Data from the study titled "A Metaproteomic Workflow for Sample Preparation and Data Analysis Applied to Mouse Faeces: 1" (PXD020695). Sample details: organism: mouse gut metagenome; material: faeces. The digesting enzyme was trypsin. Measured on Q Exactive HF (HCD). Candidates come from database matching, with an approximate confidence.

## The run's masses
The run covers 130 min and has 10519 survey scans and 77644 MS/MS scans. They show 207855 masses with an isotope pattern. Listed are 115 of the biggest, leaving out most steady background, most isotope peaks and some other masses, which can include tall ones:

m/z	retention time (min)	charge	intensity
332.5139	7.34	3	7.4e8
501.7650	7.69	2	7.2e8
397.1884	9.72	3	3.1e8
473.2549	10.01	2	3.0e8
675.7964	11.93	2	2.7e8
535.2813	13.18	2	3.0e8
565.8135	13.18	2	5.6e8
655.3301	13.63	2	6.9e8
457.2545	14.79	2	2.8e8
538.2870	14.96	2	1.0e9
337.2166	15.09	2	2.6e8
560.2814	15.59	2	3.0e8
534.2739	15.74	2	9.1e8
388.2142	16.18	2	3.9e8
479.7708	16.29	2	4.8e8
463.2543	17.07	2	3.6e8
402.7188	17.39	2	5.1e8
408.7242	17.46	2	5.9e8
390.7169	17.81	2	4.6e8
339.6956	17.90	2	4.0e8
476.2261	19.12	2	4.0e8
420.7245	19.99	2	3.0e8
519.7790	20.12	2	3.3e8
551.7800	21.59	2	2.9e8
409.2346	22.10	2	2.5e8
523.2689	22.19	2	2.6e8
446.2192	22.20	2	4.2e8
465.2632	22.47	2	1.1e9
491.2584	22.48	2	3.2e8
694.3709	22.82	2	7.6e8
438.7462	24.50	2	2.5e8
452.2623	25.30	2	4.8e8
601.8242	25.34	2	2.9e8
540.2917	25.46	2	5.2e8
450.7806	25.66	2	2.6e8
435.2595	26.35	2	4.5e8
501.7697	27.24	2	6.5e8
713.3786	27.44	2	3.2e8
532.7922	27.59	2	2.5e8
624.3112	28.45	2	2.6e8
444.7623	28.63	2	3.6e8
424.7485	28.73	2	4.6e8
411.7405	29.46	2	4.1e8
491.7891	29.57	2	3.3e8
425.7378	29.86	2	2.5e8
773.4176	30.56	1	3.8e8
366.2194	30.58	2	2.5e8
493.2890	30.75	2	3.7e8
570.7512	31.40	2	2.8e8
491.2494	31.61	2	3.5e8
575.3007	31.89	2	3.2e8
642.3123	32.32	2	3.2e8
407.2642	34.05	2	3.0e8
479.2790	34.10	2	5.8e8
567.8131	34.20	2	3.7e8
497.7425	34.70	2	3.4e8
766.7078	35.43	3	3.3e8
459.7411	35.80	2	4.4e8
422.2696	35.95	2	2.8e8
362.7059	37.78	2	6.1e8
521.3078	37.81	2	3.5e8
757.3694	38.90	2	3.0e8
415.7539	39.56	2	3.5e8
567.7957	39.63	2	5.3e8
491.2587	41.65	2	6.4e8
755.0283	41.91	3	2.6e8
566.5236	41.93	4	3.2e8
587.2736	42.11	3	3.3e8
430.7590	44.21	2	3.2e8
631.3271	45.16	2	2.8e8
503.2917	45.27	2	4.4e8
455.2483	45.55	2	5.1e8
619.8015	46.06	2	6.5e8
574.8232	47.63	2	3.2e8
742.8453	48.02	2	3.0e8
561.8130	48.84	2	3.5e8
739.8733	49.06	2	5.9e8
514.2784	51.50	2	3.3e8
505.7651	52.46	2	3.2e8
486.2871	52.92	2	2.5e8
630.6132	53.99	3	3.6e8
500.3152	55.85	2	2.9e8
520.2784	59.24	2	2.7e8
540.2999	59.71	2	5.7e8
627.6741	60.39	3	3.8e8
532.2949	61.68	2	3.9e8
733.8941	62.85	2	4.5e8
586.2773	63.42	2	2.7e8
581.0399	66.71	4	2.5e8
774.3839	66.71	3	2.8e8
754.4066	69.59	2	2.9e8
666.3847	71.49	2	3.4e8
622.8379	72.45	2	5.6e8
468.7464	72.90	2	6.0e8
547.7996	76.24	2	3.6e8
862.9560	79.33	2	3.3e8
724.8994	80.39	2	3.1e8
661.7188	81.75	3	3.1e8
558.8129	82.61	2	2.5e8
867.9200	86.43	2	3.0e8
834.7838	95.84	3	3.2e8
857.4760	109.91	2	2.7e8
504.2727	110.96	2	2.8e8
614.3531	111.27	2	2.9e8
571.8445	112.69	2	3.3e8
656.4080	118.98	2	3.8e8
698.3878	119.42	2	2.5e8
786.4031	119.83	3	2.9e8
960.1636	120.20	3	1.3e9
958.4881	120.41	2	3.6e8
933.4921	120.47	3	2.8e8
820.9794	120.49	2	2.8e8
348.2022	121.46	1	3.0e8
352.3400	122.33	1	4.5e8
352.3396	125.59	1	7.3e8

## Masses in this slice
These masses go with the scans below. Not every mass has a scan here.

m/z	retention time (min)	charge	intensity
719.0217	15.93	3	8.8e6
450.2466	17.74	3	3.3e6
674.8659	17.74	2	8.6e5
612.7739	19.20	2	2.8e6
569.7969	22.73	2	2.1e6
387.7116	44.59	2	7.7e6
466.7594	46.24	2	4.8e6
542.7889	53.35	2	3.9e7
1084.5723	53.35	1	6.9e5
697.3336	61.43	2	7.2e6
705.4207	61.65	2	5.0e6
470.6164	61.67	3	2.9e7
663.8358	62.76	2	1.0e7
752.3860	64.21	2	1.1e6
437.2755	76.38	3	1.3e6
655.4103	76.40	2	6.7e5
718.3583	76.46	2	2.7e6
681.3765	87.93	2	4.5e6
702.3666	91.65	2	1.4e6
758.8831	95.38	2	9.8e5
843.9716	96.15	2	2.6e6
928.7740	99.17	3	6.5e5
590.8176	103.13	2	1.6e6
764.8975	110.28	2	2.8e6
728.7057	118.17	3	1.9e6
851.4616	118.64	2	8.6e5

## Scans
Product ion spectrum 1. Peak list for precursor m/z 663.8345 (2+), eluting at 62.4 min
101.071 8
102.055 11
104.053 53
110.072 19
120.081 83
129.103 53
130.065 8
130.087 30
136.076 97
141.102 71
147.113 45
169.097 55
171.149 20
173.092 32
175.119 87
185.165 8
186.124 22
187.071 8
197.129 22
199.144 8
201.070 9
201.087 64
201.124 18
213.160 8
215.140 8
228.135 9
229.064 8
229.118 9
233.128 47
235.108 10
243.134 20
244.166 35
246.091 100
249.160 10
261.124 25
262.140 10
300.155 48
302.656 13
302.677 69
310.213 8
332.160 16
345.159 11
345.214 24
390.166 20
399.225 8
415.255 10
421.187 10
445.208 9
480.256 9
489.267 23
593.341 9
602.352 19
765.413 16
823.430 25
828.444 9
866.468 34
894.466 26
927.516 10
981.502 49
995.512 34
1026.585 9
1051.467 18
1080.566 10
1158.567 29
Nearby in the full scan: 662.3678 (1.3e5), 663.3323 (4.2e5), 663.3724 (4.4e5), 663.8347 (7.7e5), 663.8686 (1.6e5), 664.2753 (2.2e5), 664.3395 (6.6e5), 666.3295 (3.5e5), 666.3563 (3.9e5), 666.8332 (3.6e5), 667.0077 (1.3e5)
Matched peaks:
  147.113 y1 +K
  262.140 y2 +D
  489.267 y5 +GGL
  602.352 y6 +L
  765.413 y7 +Y
  866.468 y8 +T
  995.512 y9 +E
  1158.567 y10 +Y
  169.097 b2 +AP
  332.160 b3 +Y
  129.103 y1-18
  130.087 y1-17
  141.102 a2
  228.135 int. LGG
  390.166 int. PYE
  102.055 imm(E)
  136.076 imm(Y)
Possible sequences: {"APYETYLGGLDK": "99%"}

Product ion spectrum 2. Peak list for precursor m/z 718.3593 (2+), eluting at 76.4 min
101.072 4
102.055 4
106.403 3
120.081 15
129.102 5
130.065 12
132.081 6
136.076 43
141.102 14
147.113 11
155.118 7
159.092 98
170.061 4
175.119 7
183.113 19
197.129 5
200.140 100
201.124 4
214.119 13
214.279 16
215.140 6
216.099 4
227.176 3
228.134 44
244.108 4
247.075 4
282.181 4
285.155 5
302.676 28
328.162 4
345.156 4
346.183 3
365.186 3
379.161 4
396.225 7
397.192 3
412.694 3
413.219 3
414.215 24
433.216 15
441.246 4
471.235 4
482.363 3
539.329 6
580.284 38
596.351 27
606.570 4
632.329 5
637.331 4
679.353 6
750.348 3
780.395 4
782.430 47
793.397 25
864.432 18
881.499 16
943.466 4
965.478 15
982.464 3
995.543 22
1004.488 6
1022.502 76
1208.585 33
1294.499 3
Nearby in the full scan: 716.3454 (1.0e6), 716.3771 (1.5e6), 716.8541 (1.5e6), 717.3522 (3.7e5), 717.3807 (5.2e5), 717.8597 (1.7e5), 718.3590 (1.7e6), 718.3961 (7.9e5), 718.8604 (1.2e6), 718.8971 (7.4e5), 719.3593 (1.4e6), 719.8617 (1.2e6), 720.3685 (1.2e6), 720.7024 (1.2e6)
Matched peaks:
  175.119 y1 +R
  346.183 y3 +NG
  433.216 y4 +S
  580.284 y5 +F
  679.353 y6 +V
  793.397 y7 +N
  864.432 y8 +A
  965.478 y9 +T
  1022.502 y10 +G
  1208.585 y11 +W
  228.134 b2 +NL
  414.215 b3 +W
  471.235 b4 +G
  1004.488 y10-18
  200.140 a2
  214.119 int. NV
  244.108 int. WG
  285.155 int. ANV
  345.156 int. WGT
  120.081 imm(F)
  159.092 imm(W)
Possible sequences: {"NLWGTANVFSNGR": "75%"}

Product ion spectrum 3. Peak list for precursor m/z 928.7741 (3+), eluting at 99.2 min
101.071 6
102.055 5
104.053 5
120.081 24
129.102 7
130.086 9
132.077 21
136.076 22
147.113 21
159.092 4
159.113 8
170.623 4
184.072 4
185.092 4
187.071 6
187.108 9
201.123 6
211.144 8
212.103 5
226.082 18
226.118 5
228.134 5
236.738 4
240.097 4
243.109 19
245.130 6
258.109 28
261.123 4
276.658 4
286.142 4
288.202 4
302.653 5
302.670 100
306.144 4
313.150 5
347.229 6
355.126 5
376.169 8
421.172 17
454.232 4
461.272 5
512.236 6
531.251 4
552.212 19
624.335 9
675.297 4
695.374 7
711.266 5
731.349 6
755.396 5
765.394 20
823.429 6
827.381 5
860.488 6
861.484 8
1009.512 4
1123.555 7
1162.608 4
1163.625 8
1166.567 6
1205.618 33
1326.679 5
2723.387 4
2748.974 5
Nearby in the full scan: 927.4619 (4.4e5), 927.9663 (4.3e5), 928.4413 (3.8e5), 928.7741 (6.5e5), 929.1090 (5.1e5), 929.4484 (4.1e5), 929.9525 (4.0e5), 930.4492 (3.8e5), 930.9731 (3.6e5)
Matched peaks: nothing assigned
Possible sequences: no reliable match

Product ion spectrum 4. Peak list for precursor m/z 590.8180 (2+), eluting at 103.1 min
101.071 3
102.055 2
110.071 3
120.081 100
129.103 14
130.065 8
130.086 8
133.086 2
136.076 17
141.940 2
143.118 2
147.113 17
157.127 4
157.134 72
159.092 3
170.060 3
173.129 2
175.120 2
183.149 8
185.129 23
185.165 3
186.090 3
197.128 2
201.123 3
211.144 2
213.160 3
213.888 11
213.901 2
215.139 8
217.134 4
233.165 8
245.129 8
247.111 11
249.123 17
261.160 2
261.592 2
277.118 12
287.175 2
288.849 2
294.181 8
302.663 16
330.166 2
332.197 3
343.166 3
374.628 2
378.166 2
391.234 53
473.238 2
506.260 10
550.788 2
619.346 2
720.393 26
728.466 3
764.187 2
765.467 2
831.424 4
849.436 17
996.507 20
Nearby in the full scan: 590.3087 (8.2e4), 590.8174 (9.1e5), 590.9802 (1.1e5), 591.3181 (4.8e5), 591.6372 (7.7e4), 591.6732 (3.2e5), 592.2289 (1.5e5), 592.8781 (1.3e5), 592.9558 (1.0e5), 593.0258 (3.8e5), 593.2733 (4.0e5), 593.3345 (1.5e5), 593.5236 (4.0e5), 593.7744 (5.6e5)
Matched peaks:
  147.113 y1 +K
  294.181 y2 +F
  391.234 y3 +P
  506.260 y4 +D
  619.346 y5 +L
  720.393 y6 +T
  849.436 y7 +E
  996.507 y8 +F
  185.129 b2 +AL
  332.197 b3 +F
  129.103 y1-18
  130.086 y1-17
  831.424 y7-18
  157.134 a2
  197.128 int. TL-18
  215.139 int. TL
  217.134 int. PF-28
  233.165 int. LF-28
  245.129 int. PF
  249.123 int. FE-28
  261.160 int. LF
  277.118 int. FE
  330.166 int. TLD
  378.166 int. FET
  473.238 int. LDPF
  102.055 imm(E)
  120.081 imm(F)
Possible sequences: {"ALFETLDPFK": "99%"}

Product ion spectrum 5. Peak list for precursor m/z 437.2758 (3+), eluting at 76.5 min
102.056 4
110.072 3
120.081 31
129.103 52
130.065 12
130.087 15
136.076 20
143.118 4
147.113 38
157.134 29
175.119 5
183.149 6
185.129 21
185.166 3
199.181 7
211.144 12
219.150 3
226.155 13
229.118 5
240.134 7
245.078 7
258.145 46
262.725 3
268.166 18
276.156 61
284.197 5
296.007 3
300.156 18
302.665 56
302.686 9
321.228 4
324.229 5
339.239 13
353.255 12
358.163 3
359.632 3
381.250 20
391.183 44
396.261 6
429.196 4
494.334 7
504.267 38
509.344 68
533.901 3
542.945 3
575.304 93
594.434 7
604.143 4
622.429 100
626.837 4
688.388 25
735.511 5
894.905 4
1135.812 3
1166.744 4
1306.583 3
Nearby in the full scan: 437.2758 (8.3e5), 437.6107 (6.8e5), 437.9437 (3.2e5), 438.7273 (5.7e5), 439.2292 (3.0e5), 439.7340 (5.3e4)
Matched peaks:
  147.113 y1 +K
  276.156 y2 +E
  391.183 y3 +D
  504.267 y4 +L
  575.304 y5 +A
  688.388 y6 +I
  226.155 b2 +KP
  339.239 b3 +L
  396.261 b4 +G
  509.344 b5 +L
  622.429 b6 +L
  735.511 b7 +I
  129.103 y1-18
  130.087 y1-17
  258.145 y2-18
  321.228 b3-18
  594.434 a6
  157.134 int. IA-28
  183.149 int. PL-28
  185.129 int. IA
  211.144 int. PL
  229.118 int. LD
  245.078 int. DE
  268.166 int. PLG
  284.197 int. LGL
  300.156 int. ALD
  358.163 int. LDE
  381.250 int. PLGL
  429.196 int. ALDE
  494.334 int. PLGLL
  102.056 imm(E)
Possible sequences: {"KPLGLLIALDEK": "99%"}

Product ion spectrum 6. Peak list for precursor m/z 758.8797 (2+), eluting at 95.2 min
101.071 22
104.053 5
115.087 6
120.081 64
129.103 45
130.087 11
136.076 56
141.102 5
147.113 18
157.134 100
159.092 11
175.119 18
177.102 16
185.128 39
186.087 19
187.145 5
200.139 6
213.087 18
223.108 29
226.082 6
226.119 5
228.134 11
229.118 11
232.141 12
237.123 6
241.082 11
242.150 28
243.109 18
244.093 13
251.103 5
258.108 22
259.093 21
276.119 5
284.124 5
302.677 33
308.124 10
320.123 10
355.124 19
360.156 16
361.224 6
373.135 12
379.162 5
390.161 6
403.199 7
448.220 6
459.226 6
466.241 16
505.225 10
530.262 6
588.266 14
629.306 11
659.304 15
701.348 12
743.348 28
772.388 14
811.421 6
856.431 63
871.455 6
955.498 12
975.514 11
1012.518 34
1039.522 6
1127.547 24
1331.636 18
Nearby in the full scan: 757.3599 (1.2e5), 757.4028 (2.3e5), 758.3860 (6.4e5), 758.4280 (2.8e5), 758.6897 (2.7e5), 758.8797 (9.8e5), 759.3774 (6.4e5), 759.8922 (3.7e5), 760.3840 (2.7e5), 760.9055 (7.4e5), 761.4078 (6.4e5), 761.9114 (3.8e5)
Matched peaks:
  175.119 y1 +R
  232.141 y2 +G
  466.241 y4 +YA
  629.306 y5 +Y
  743.348 y6 +N
  856.431 y7 +L
  955.498 y8 +V
  1012.518 y9 +G
  1127.547 y10 +D
  1331.636 y12 +GF
  185.128 b2 +AI
  242.150 b3 +G
  157.134 a2
  200.139 int. LN-28
  228.134 int. LN
  320.123 int. GFD
  120.081 imm(F)
  136.076 imm(Y)
Possible sequences: {"AIGFDGVLNYYAGR selected as M+1": "90%"}

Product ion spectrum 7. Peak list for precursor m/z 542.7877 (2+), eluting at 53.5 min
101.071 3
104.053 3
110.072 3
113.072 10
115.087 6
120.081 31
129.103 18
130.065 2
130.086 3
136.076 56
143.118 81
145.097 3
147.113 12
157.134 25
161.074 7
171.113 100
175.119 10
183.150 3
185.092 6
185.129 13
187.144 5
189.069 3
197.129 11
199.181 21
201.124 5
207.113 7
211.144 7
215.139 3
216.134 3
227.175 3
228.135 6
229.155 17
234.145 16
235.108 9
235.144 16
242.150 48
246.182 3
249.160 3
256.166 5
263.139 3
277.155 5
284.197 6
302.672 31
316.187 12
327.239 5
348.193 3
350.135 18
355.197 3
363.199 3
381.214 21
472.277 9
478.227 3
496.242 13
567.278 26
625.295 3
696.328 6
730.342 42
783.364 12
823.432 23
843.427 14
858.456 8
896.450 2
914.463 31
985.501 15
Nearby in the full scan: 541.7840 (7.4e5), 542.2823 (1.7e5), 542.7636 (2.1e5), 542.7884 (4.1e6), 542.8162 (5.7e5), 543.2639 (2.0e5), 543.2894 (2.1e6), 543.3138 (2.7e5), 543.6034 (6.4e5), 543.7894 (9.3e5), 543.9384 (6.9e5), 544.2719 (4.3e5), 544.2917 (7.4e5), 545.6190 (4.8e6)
Matched peaks:
  147.113 y1 +K
  234.145 y2 +S
  381.214 y3 +F
  496.242 y4 +D
  567.278 y5 +A
  730.342 y6 +Y
  843.427 y7 +L
  914.463 y8 +A
  985.501 y9 +A
  171.113 b2 +VA
  242.150 b3 +A
  129.103 y1-18
  130.086 y1-17
  216.134 y2-18
  363.199 y3-18
  478.227 y4-18
  896.450 y8-18
  143.118 a2
  157.134 int. AL-28
  185.129 int. AL
  207.113 int. YA-28
  235.108 int. YA
  249.160 int. LY-28
  256.166 int. AAL
  277.155 int. LY
  348.193 int. ALY
  350.135 int. YAD
  120.081 imm(F)
  136.076 imm(Y)
Possible sequences: {"VAALYADFSK": "99%"}

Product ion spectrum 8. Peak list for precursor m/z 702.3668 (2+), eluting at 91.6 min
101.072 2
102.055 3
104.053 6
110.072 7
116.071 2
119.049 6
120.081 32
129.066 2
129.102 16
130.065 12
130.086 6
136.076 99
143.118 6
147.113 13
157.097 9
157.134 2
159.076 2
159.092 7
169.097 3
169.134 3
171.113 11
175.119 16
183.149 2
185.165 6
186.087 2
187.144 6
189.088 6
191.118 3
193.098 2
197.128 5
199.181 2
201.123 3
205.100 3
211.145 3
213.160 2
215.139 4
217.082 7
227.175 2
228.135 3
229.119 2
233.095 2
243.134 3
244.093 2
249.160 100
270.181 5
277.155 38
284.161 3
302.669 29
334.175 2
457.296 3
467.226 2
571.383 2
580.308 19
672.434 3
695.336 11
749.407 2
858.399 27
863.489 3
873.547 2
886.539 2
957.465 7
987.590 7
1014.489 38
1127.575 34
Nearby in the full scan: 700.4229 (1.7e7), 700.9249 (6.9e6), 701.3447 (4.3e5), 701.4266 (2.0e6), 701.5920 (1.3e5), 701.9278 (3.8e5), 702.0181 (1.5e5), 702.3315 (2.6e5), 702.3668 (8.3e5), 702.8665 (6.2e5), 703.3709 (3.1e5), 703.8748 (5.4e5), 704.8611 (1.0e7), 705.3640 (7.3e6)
Matched peaks:
  175.119 y1 +R
  467.226 y3 +YE
  580.308 y4 +L
  695.336 y5 +D
  858.399 y6 +Y
  957.465 y7 +V
  1014.489 y8 +G
  1127.575 y9 +L
  277.155 b2 +YI
  249.160 a2
  129.102 int. GV-28
  143.118 int. LG-28
  157.097 int. GV
  171.113 int. LG
  199.181 int. IL-28
  201.123 int. DL-28
  227.175 int. IL
  229.119 int. DL
  270.181 int. LGV
  102.055 imm(E)
  136.076 imm(Y)
Possible sequences: {"YILGVYDLYER": "99%"}

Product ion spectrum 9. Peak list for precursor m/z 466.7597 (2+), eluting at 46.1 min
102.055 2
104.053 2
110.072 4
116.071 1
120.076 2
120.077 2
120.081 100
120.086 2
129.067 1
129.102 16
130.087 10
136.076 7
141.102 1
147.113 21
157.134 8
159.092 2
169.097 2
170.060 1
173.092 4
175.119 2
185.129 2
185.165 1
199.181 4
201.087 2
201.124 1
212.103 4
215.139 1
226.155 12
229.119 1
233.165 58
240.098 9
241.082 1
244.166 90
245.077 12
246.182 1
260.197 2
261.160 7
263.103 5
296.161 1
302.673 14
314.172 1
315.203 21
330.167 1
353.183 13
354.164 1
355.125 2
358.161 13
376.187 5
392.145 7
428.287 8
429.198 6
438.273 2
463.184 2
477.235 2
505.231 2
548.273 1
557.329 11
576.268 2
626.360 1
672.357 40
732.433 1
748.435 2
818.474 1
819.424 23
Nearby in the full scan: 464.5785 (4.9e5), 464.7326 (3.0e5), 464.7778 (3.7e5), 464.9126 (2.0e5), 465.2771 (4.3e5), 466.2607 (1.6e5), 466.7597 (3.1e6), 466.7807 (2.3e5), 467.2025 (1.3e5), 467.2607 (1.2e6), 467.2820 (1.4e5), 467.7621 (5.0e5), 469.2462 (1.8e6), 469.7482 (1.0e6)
Matched peaks:
  147.113 y1 +K
  244.166 y2 +P
  315.203 y3 +A
  428.287 y4 +I
  557.329 y5 +E
  672.357 y6 +D
  819.424 y7 +F
  261.160 b2 +LF
  376.187 b3 +D
  505.231 b4 +E
  129.102 y1-18
  130.087 y1-17
  226.155 y2-18
  233.165 a2
  477.235 a4
  141.102 int. AP-28
  157.134 int. IA-28
  169.097 int. AP
  185.129 int. IA
  245.077 int. DE
  263.103 int. FD
  296.161 int. EIA-18
  314.172 int. EIA
  358.161 int. DEI
  392.145 int. FDE
  429.198 int. DEIA
  102.055 imm(E)
  120.081 imm(F)
Possible sequences: {"LFDEIAPK": "85%"}

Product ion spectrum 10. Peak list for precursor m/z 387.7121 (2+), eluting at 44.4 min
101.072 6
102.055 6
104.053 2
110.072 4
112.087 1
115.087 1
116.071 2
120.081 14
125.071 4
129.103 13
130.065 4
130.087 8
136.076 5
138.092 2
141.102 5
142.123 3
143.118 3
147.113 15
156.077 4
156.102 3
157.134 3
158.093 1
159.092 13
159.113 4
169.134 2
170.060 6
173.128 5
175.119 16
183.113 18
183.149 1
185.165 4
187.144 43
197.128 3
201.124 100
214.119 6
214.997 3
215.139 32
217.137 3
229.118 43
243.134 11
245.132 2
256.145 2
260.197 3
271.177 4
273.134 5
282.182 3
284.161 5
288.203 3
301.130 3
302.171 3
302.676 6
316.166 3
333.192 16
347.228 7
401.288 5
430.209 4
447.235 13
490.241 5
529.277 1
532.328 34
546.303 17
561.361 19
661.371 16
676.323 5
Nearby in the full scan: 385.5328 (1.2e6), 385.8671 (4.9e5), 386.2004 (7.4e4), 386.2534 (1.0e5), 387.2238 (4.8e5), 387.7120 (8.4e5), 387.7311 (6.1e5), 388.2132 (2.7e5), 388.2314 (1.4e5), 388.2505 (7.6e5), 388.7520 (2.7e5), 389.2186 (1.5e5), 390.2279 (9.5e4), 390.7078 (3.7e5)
Matched peaks: nothing assigned
Possible sequences: no reliable match

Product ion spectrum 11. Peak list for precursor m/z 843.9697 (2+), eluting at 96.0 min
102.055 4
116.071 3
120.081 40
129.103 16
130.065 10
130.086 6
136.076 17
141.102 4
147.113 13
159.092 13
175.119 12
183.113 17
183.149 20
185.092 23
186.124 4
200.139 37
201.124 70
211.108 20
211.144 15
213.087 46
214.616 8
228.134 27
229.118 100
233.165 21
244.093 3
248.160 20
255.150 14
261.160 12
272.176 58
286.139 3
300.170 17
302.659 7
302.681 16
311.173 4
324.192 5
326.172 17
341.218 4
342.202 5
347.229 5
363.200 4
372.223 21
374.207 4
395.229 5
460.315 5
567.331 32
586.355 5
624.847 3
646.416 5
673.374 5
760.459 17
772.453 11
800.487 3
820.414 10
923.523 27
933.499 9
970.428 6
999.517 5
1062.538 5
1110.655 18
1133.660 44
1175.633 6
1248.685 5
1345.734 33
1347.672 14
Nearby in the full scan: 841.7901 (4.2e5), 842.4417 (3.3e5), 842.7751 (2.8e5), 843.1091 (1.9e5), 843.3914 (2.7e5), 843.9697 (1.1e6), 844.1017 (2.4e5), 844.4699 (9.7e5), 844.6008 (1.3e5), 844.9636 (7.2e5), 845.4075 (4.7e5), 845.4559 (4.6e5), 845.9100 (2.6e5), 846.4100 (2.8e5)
Matched peaks:
  147.113 y1 +K
  248.160 y2 +T
  347.229 y3 +V
  460.315 y4 +L
  646.416 y6 +SV
  760.459 y7 +N
  923.523 y8 +Y
  1133.660 y10 +PL
  567.331 y10^2
  1248.685 y11 +D
  624.847 y11^2
  1345.734 y12 +P
  673.374 y12^2
  229.118 b2 +EV
  342.202 b3 +L
  129.103 y1-18
  130.086 y1-17
  372.223 y7-17^2
  211.108 b2-18
  324.192 b3-18
  102.055 a1
  201.124 a2
  183.149 int. LP-28
  185.092 int. PD-28
  211.144 int. LP
  213.087 int. PD
  326.172 int. LPD
  374.207 int. PLY
  136.076 imm(Y)
Possible sequences: {"EVLPDPLYNSVLVTK": "99%"}

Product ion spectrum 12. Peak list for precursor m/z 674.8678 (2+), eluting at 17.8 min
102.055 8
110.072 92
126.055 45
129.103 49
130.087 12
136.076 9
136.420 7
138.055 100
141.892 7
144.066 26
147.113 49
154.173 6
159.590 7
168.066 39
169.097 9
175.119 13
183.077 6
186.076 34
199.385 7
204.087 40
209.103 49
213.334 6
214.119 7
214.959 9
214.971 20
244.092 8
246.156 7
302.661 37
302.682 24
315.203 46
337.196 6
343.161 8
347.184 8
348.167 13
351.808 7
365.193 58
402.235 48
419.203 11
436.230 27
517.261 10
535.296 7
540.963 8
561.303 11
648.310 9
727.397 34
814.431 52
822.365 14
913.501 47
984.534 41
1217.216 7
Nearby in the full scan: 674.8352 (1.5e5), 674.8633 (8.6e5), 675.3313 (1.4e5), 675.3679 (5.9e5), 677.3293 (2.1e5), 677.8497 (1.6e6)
Matched peaks:
  147.113 y1 +K
  315.203 y3 +PA
  402.235 y4 +S
  517.261 y5 +D
  727.397 y7 +PL
  814.431 y8 +S
  913.501 y9 +V
  984.534 y10 +A
  561.303 y11^2 +H
  365.193 b3 +INH
  436.230 b4 +A
  535.296 b5 +V
  129.103 y1-18
  130.087 y1-17
  347.184 b3-18
  348.167 b3-17
  419.203 b4-17
  302.661 b6-18^2
  337.196 a3
  169.097 int. PA
  209.103 int. HA
  110.072 imm(H)
Possible sequences: {"INHAVSPLDSPAK": "99%"}

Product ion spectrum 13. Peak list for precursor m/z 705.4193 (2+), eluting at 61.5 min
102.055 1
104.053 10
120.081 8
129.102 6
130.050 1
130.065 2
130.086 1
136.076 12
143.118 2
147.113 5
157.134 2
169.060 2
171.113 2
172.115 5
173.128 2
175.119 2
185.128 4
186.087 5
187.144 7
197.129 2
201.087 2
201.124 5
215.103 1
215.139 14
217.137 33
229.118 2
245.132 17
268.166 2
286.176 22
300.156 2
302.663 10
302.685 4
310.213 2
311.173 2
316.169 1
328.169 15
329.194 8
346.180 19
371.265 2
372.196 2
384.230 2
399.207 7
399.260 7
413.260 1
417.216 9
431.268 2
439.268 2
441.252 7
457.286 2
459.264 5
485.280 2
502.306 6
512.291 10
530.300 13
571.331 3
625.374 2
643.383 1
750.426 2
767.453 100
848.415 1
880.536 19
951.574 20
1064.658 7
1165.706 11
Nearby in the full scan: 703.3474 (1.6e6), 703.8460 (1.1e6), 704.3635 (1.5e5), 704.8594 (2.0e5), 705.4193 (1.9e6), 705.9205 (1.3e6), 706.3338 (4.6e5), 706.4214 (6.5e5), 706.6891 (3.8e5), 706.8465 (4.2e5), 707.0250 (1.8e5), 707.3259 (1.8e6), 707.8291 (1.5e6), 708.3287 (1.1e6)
Matched peaks:
  175.119 y1 +R
  329.194 y3 +PG
  457.286 y4 +K
  571.331 y5 +N
  767.453 y7 +PV
  384.230 y7^2
  880.536 y8 +I
  951.574 y9 +A
  1064.658 y10 +L
  1165.706 y11 +T
  245.132 b2 +MI
  346.180 b3 +T
  459.264 b4 +L
  530.300 b5 +A
  643.383 b6 +I
  750.426 y7-17
  328.169 b3-18
  441.252 b4-18
  512.291 b5-18
  625.374 b6-18
  217.137 a2
  431.268 a4
  502.306 a5
  157.134 int. LA-28
  185.128 int. LA
  187.144 int. IT-28
  197.129 int. PV
  215.139 int. IT
  268.166 int. TLA-18
  286.176 int. TLA
  310.213 int. IPV
  311.173 int. PVN
  399.260 int. ITLA
  439.268 int. PVNK
  104.053 imm(M)
Possible sequences: {"MITLAIPVNKPGR": "99%"}

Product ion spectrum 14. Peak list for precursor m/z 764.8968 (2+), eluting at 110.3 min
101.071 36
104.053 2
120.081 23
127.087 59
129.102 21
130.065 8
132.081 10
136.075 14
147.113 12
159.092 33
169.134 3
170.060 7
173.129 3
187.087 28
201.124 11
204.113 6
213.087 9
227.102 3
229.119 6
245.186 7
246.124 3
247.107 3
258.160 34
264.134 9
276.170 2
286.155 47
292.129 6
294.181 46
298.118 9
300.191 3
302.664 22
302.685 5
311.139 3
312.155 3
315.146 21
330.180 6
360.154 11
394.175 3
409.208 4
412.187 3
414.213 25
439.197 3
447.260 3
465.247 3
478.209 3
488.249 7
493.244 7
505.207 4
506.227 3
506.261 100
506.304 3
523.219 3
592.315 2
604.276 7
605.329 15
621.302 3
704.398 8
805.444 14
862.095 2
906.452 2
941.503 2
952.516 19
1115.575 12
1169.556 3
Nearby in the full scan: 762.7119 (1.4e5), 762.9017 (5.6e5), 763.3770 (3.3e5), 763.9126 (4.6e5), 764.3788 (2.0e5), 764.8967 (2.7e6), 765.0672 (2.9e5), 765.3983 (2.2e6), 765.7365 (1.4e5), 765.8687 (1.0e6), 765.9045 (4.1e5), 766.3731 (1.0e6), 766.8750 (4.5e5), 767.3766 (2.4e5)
Matched peaks:
  147.113 y1 +K
  294.181 y2 +F
  409.208 y3 +D
  506.261 y4 +P
  605.329 y5 +V
  704.398 y6 +V
  805.444 y7 +T
  952.516 y8 +F
  1115.575 y9 +Y
  286.155 b2 +VW
  414.213 b3 +Q
  129.102 y1-18
  276.170 y2-18
  488.249 y4-18
  906.452 b7-18
  258.160 a2
  173.129 int. TV-28
  201.124 int. TV
  213.087 int. PD
  264.134 int. QY-28
  292.129 int. QY
  300.191 int. TVV
  311.139 int. YF
  312.155 int. VPD
  315.146 int. WQ
  360.154 int. PDF
  394.175 int. YFT-18
  412.187 int. YFT
  439.197 int. QYF
  447.260 int. FTVV
  478.209 int. WQY
  101.071 imm(Q)
  120.081 imm(F)
  136.075 imm(Y)
  159.092 imm(W)
Possible sequences: {"VWQYFTVVPDFK": "99%"}

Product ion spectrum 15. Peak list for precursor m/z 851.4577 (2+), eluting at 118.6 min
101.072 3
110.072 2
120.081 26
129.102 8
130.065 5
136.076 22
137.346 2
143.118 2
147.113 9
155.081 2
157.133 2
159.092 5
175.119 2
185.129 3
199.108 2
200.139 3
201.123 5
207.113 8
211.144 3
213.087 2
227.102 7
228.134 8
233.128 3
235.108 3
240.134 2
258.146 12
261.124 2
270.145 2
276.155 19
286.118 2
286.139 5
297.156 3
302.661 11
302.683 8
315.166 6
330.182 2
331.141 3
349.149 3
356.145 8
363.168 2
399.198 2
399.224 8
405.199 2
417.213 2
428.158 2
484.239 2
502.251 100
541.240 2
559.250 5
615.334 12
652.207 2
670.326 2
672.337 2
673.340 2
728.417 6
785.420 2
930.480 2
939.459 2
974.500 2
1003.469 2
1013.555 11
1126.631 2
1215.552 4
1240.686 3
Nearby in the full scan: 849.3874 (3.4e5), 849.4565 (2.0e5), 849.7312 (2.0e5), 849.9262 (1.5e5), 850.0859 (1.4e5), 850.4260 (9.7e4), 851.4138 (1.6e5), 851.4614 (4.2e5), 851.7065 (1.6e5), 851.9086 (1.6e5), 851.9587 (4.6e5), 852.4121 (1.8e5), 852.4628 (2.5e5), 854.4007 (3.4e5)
Matched peaks: nothing assigned
Possible sequences: not identified

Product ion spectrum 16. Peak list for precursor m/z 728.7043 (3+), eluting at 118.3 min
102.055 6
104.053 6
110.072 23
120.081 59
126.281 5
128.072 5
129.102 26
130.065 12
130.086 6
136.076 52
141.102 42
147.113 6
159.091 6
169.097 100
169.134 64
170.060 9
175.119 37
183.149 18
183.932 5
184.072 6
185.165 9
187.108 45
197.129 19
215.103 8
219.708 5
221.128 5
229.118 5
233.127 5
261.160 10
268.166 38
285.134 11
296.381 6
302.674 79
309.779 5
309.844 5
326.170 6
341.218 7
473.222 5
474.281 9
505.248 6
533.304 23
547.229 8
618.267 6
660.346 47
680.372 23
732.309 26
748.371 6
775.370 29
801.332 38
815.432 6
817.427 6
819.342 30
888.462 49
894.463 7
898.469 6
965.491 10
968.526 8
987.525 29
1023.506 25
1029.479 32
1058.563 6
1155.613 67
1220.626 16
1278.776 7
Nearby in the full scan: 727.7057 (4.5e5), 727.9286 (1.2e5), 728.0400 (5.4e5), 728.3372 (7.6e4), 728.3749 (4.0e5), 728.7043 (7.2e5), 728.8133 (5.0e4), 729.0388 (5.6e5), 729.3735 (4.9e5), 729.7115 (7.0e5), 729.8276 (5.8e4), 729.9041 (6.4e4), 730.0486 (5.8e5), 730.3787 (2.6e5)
Matched peaks:
  175.119 y1 +R
  474.281 y3 +WI
  660.346 y5 +GE
  775.370 y6 +D
  888.462 y7 +I
  987.525 y8 +V
  1058.563 y9 +A
  1155.613 y10 +P
  285.134 b2 +HF
  547.229 b4 +DF
  618.267 b5 +A
  732.309 b6 +N
  819.342 b7 +S
  1029.479 b9 +PI
  801.332 b7-18
  268.166 int. PAV
  102.055 imm(E)
  110.072 imm(H)
  120.081 imm(F)
  159.091 imm(W)
Possible sequences: {"HFDFANSPIPAVIDGEWIR": "99%"}

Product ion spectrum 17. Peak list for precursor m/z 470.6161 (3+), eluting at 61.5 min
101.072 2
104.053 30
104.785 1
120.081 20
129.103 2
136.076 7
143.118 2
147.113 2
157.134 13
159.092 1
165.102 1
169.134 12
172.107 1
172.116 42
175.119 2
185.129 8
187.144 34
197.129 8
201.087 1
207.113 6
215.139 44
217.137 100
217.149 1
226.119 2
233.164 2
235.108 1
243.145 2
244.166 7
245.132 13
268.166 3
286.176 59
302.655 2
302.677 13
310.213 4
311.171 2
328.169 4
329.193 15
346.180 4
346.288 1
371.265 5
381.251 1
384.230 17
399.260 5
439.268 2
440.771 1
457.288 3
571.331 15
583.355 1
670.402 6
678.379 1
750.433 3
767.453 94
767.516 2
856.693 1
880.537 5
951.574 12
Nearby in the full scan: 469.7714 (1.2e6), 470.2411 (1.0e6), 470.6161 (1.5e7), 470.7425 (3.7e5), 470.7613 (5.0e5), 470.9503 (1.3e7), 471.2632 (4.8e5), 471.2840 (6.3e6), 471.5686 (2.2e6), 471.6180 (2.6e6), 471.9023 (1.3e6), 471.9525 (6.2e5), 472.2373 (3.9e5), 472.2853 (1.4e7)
Same neutral mass as scan 13, at another charge and at about the same time. The peaks in common include that scan's y1, y3, y4, y5, y7, y7^2, y8 and y9.
Matched peaks:
  175.119 y1 +R
  329.193 y3 +PG
  165.102 y3^2
  457.288 y4 +K
  571.331 y5 +N
  670.402 y6 +V
  767.453 y7 +P
  384.230 y7^2
  880.537 y8 +I
  440.771 y8^2
  951.574 y9 +A
  583.355 y11^2 +TL
  245.132 b2 +MI
  346.180 b3 +T
  750.433 y7-17
  328.169 b3-18
  217.137 a2
  157.134 int. LA-28
  169.134 int. PV-28
  185.129 int. LA
  187.144 int. IT-28
  197.129 int. PV
  215.139 int. IT
  243.145 int. NK
  268.166 int. TLA-18
  286.176 int. TLA
  310.213 int. IPV
  311.171 int. PVN
  381.251 int. AIPV
  399.260 int. ITLA
  439.268 int. PVNK
  104.053 imm(M)
Possible sequences: {"MITLAIPVNKPGR": "99%"}

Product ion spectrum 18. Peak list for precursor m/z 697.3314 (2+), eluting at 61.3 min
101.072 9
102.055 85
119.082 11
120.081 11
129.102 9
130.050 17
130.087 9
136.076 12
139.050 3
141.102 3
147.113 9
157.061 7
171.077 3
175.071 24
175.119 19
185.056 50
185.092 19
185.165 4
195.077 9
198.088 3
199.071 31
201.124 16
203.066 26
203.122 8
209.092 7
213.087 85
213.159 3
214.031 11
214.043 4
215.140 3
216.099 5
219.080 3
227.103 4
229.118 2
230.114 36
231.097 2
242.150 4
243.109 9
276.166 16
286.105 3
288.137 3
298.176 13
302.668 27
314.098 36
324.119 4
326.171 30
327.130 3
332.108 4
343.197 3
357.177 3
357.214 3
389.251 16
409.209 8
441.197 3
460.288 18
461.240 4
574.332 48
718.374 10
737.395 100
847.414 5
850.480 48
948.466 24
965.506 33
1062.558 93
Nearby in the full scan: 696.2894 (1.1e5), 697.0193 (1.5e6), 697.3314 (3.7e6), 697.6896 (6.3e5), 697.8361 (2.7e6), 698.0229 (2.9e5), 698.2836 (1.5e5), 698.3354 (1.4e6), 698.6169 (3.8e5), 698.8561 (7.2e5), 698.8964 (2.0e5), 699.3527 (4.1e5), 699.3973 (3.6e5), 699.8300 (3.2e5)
Matched peaks:
  175.119 y1 +R
  276.166 y2 +T
  389.251 y3 +I
  460.288 y4 +A
  574.332 y5 +N
  737.395 y6 +Y
  850.480 y7 +I
  965.506 y8 +D
  1062.558 y9 +P
  203.066 b2 +DS
  332.108 b3 +E
  185.056 b2-18
  314.098 b3-18
  175.071 a2
  185.092 int. PD-28
  201.124 int. DI-28
  209.092 int. EP-18
  213.087 int. PD
  215.140 int. IT
  227.103 int. EP
  229.118 int. DI
  326.171 int. PDI
  102.055 imm(E)
  136.076 imm(Y)
Possible sequences: {"DSEPDIYNAITR": "90%"}

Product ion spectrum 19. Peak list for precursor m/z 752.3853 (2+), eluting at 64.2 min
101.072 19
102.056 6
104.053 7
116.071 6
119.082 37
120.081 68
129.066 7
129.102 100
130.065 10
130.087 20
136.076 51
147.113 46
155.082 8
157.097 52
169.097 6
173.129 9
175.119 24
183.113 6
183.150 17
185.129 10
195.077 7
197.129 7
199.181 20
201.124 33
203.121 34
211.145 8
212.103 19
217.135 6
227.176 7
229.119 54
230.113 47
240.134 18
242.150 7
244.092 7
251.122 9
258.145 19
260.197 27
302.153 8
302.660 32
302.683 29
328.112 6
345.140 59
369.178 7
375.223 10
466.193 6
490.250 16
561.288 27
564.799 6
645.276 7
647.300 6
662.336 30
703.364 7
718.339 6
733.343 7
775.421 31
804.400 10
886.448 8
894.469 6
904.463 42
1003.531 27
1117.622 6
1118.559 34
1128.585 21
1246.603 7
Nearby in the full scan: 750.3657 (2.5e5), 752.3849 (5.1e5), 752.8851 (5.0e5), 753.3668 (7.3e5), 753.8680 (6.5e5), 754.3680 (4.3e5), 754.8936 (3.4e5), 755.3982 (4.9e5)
Matched peaks:
  147.113 y1 +K
  260.197 y2 +L
  375.223 y3 +D
  490.250 y4 +D
  561.288 y5 +A
  662.336 y6 +T
  775.421 y7 +L
  904.463 y8 +E
  1003.531 y9 +V
  1118.559 y10 +D
  157.097 b2 +GV
  258.145 b3 +T
  130.087 y1-17
  886.448 y8-18
  240.134 b3-18
  369.178 b4-17
  129.102 a2
  173.129 int. VT-28
  183.113 int. VT-18
  201.124 int. VT
  212.103 int. TQ-18
  229.119 int. VE
  230.113 int. TQ
  244.092 int. QD
  345.140 int. TQD
  101.072 imm(Q)
  102.056 imm(E)
Possible sequences: {"GVTQDVELTADDLK": "99%"}

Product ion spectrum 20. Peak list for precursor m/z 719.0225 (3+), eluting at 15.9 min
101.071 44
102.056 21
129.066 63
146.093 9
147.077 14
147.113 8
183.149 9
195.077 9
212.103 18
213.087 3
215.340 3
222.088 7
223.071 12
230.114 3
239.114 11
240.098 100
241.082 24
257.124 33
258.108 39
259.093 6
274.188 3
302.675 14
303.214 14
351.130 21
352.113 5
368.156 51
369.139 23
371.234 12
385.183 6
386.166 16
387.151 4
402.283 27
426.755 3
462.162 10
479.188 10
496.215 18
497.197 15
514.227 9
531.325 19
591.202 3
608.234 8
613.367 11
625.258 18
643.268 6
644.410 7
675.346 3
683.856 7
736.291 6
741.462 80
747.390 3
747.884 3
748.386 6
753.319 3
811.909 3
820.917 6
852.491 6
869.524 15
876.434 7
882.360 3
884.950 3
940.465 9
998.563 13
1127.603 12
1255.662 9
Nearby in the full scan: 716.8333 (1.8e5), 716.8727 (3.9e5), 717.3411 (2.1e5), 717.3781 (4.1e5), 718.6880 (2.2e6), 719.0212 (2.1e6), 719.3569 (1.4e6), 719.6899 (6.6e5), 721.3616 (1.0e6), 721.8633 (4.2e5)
Matched peaks:
  147.113 y1 +K
  303.214 y2 +R
  402.283 y3 +V
  531.325 y4 +E
  644.410 y5 +L
  741.462 y6 +P
  371.234 y6^2
  869.524 y7 +Q
  998.563 y8 +E
  1127.603 y9 +E
  1255.662 y10 +Q
  820.917 y13^2 +EQQ
  884.950 y14^2 +Q
  258.108 b2 +EQ
  386.166 b3 +Q
  514.227 b4 +Q
  643.268 b5 +E
  852.491 y7-17
  426.755 y7-17^2
  683.856 y11-17^2
  747.390 y12-18^2
  747.884 y12-17^2
  811.909 y13-18^2
  876.434 y14-17^2
  940.465 y15-17^2
  240.098 b2-18
  241.082 b2-17
  368.156 b3-18
  369.139 b3-17
  496.215 b4-18
  497.197 b4-17
  625.258 b5-18
  753.319 b6-18
  882.360 b7-17
  102.056 a1
  230.114 a2
  257.124 int. QQ
  259.093 int. EE
  385.183 int. QQQ
  387.151 int. QEE
  101.071 imm(Q)
  748.386 y12-17^2 M+1
Possible sequences: {"EQQQEQQQEEQPLEVRK selected as M+1": "90%"}

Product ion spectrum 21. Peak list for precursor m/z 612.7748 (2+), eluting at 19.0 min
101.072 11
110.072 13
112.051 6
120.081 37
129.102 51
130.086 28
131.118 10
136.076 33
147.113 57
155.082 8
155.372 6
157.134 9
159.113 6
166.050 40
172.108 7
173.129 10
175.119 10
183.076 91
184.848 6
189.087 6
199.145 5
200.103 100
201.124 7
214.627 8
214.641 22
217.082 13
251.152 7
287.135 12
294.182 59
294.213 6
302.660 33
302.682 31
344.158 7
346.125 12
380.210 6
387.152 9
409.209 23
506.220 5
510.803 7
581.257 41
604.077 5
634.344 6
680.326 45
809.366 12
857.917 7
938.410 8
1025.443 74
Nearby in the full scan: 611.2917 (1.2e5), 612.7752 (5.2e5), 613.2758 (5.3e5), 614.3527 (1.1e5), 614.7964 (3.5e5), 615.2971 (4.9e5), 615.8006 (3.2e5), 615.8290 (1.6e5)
Matched peaks:
  147.113 y1 +K
  294.182 y2 +F
  409.209 y3 +D
  581.257 y5 +GD
  680.326 y6 +V
  809.366 y7 +E
  938.410 y8 +E
  1025.443 y9 +S
  200.103 b2 +AQ
  287.135 b3 +S
  129.102 y1-18
  130.086 y1-17
  506.220 y4-18
  183.076 b2-17
  172.108 a2
  189.087 int. SE-28
  217.082 int. SE
  346.125 int. SEE
  387.152 int. VGDD
  101.072 imm(Q)
  120.081 imm(F)
Possible sequences: {"AQSEEVGDDFK": "99%"}

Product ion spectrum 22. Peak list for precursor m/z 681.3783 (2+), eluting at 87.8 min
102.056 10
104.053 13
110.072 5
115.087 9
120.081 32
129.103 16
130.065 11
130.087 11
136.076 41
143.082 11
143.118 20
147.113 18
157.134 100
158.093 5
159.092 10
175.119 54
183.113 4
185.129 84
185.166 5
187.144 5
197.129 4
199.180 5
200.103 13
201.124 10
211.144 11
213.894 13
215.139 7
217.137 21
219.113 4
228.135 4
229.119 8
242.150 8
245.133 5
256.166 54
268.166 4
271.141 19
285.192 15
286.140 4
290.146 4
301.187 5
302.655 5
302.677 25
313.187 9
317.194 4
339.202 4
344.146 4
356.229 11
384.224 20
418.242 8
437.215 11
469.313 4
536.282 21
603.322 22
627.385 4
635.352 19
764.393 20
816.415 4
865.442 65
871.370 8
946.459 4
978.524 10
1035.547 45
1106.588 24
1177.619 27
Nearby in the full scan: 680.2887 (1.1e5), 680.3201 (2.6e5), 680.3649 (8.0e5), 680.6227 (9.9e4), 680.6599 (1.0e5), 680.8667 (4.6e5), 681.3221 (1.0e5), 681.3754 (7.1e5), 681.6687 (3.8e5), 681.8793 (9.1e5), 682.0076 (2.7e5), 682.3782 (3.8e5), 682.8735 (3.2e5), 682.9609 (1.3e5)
Matched peaks:
  175.119 y1 +R
  290.146 y2 +D
  437.215 y3 +F
  536.282 y4 +V
  635.352 y5 +V
  764.393 y6 +E
  865.442 y7 +T
  978.524 y8 +I
  1035.547 y9 +G
  1106.588 y10 +A
  1177.619 y11 +A
  185.129 b2 +AI
  256.166 b3 +A
  384.224 b5 +AG
  158.093 y1-17
  157.134 a2
  356.229 a5
  115.087 int. AA-28
  143.082 int. AA
  187.144 int. IT-28
  197.129 int. IT-18
  200.103 int. AAG
  201.124 int. EV-28
  215.139 int. IT
  229.119 int. EV
  242.150 int. AGI
  313.187 int. IAAG
  102.056 imm(E)
  120.081 imm(F)
Possible sequences: {"AIAAGITEVVFDR": "99%"}

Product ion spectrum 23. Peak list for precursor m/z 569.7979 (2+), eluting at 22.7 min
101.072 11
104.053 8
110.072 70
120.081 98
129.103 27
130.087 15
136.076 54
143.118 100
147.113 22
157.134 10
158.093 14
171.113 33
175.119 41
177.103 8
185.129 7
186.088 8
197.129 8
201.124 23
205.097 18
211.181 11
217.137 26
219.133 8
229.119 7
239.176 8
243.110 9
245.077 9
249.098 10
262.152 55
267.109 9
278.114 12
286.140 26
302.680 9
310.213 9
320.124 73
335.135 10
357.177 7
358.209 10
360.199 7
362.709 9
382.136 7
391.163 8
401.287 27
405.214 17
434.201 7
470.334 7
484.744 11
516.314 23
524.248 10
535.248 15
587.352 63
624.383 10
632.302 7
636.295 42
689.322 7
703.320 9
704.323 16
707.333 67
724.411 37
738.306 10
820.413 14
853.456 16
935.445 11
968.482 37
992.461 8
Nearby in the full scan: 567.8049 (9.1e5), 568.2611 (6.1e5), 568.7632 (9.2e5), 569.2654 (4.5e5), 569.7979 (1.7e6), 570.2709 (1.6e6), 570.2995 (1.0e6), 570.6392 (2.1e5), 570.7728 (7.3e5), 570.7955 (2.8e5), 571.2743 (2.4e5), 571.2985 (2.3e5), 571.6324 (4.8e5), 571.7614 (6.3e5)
Matched peaks: nothing assigned
Possible sequences: none found

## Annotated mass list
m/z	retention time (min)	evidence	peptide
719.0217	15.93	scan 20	EQQQEQQQEEQPLEVRK selected as M+1
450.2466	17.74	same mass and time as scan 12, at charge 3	INHAVSPLDSPAK
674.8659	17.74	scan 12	INHAVSPLDSPAK
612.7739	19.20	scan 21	AQSEEVGDDFK
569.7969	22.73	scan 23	unassigned
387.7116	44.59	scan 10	unassigned
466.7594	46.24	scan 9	LFDEIAPK
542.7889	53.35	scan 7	VAALYADFSK
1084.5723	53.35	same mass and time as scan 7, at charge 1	VAALYADFSK
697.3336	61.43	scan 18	DSEPDIYNAITR
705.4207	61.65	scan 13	MITLAIPVNKPGR
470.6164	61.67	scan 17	MITLAIPVNKPGR
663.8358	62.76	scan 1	APYETYLGGLDK
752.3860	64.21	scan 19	GVTQDVELTADDLK
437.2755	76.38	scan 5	KPLGLLIALDEK
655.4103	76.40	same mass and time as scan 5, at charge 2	KPLGLLIALDEK
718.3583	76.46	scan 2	NLWGTANVFSNGR (uncertain)
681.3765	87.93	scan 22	AIAAGITEVVFDR
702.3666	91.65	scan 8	YILGVYDLYER
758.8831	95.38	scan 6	AIGFDGVLNYYAGR selected as M+1
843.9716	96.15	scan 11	EVLPDPLYNSVLVTK
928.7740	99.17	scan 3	unassigned
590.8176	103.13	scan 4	ALFETLDPFK
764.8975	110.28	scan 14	VWQYFTVVPDFK
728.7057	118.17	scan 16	HFDFANSPIPAVIDGEWIR
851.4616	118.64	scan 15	unassigned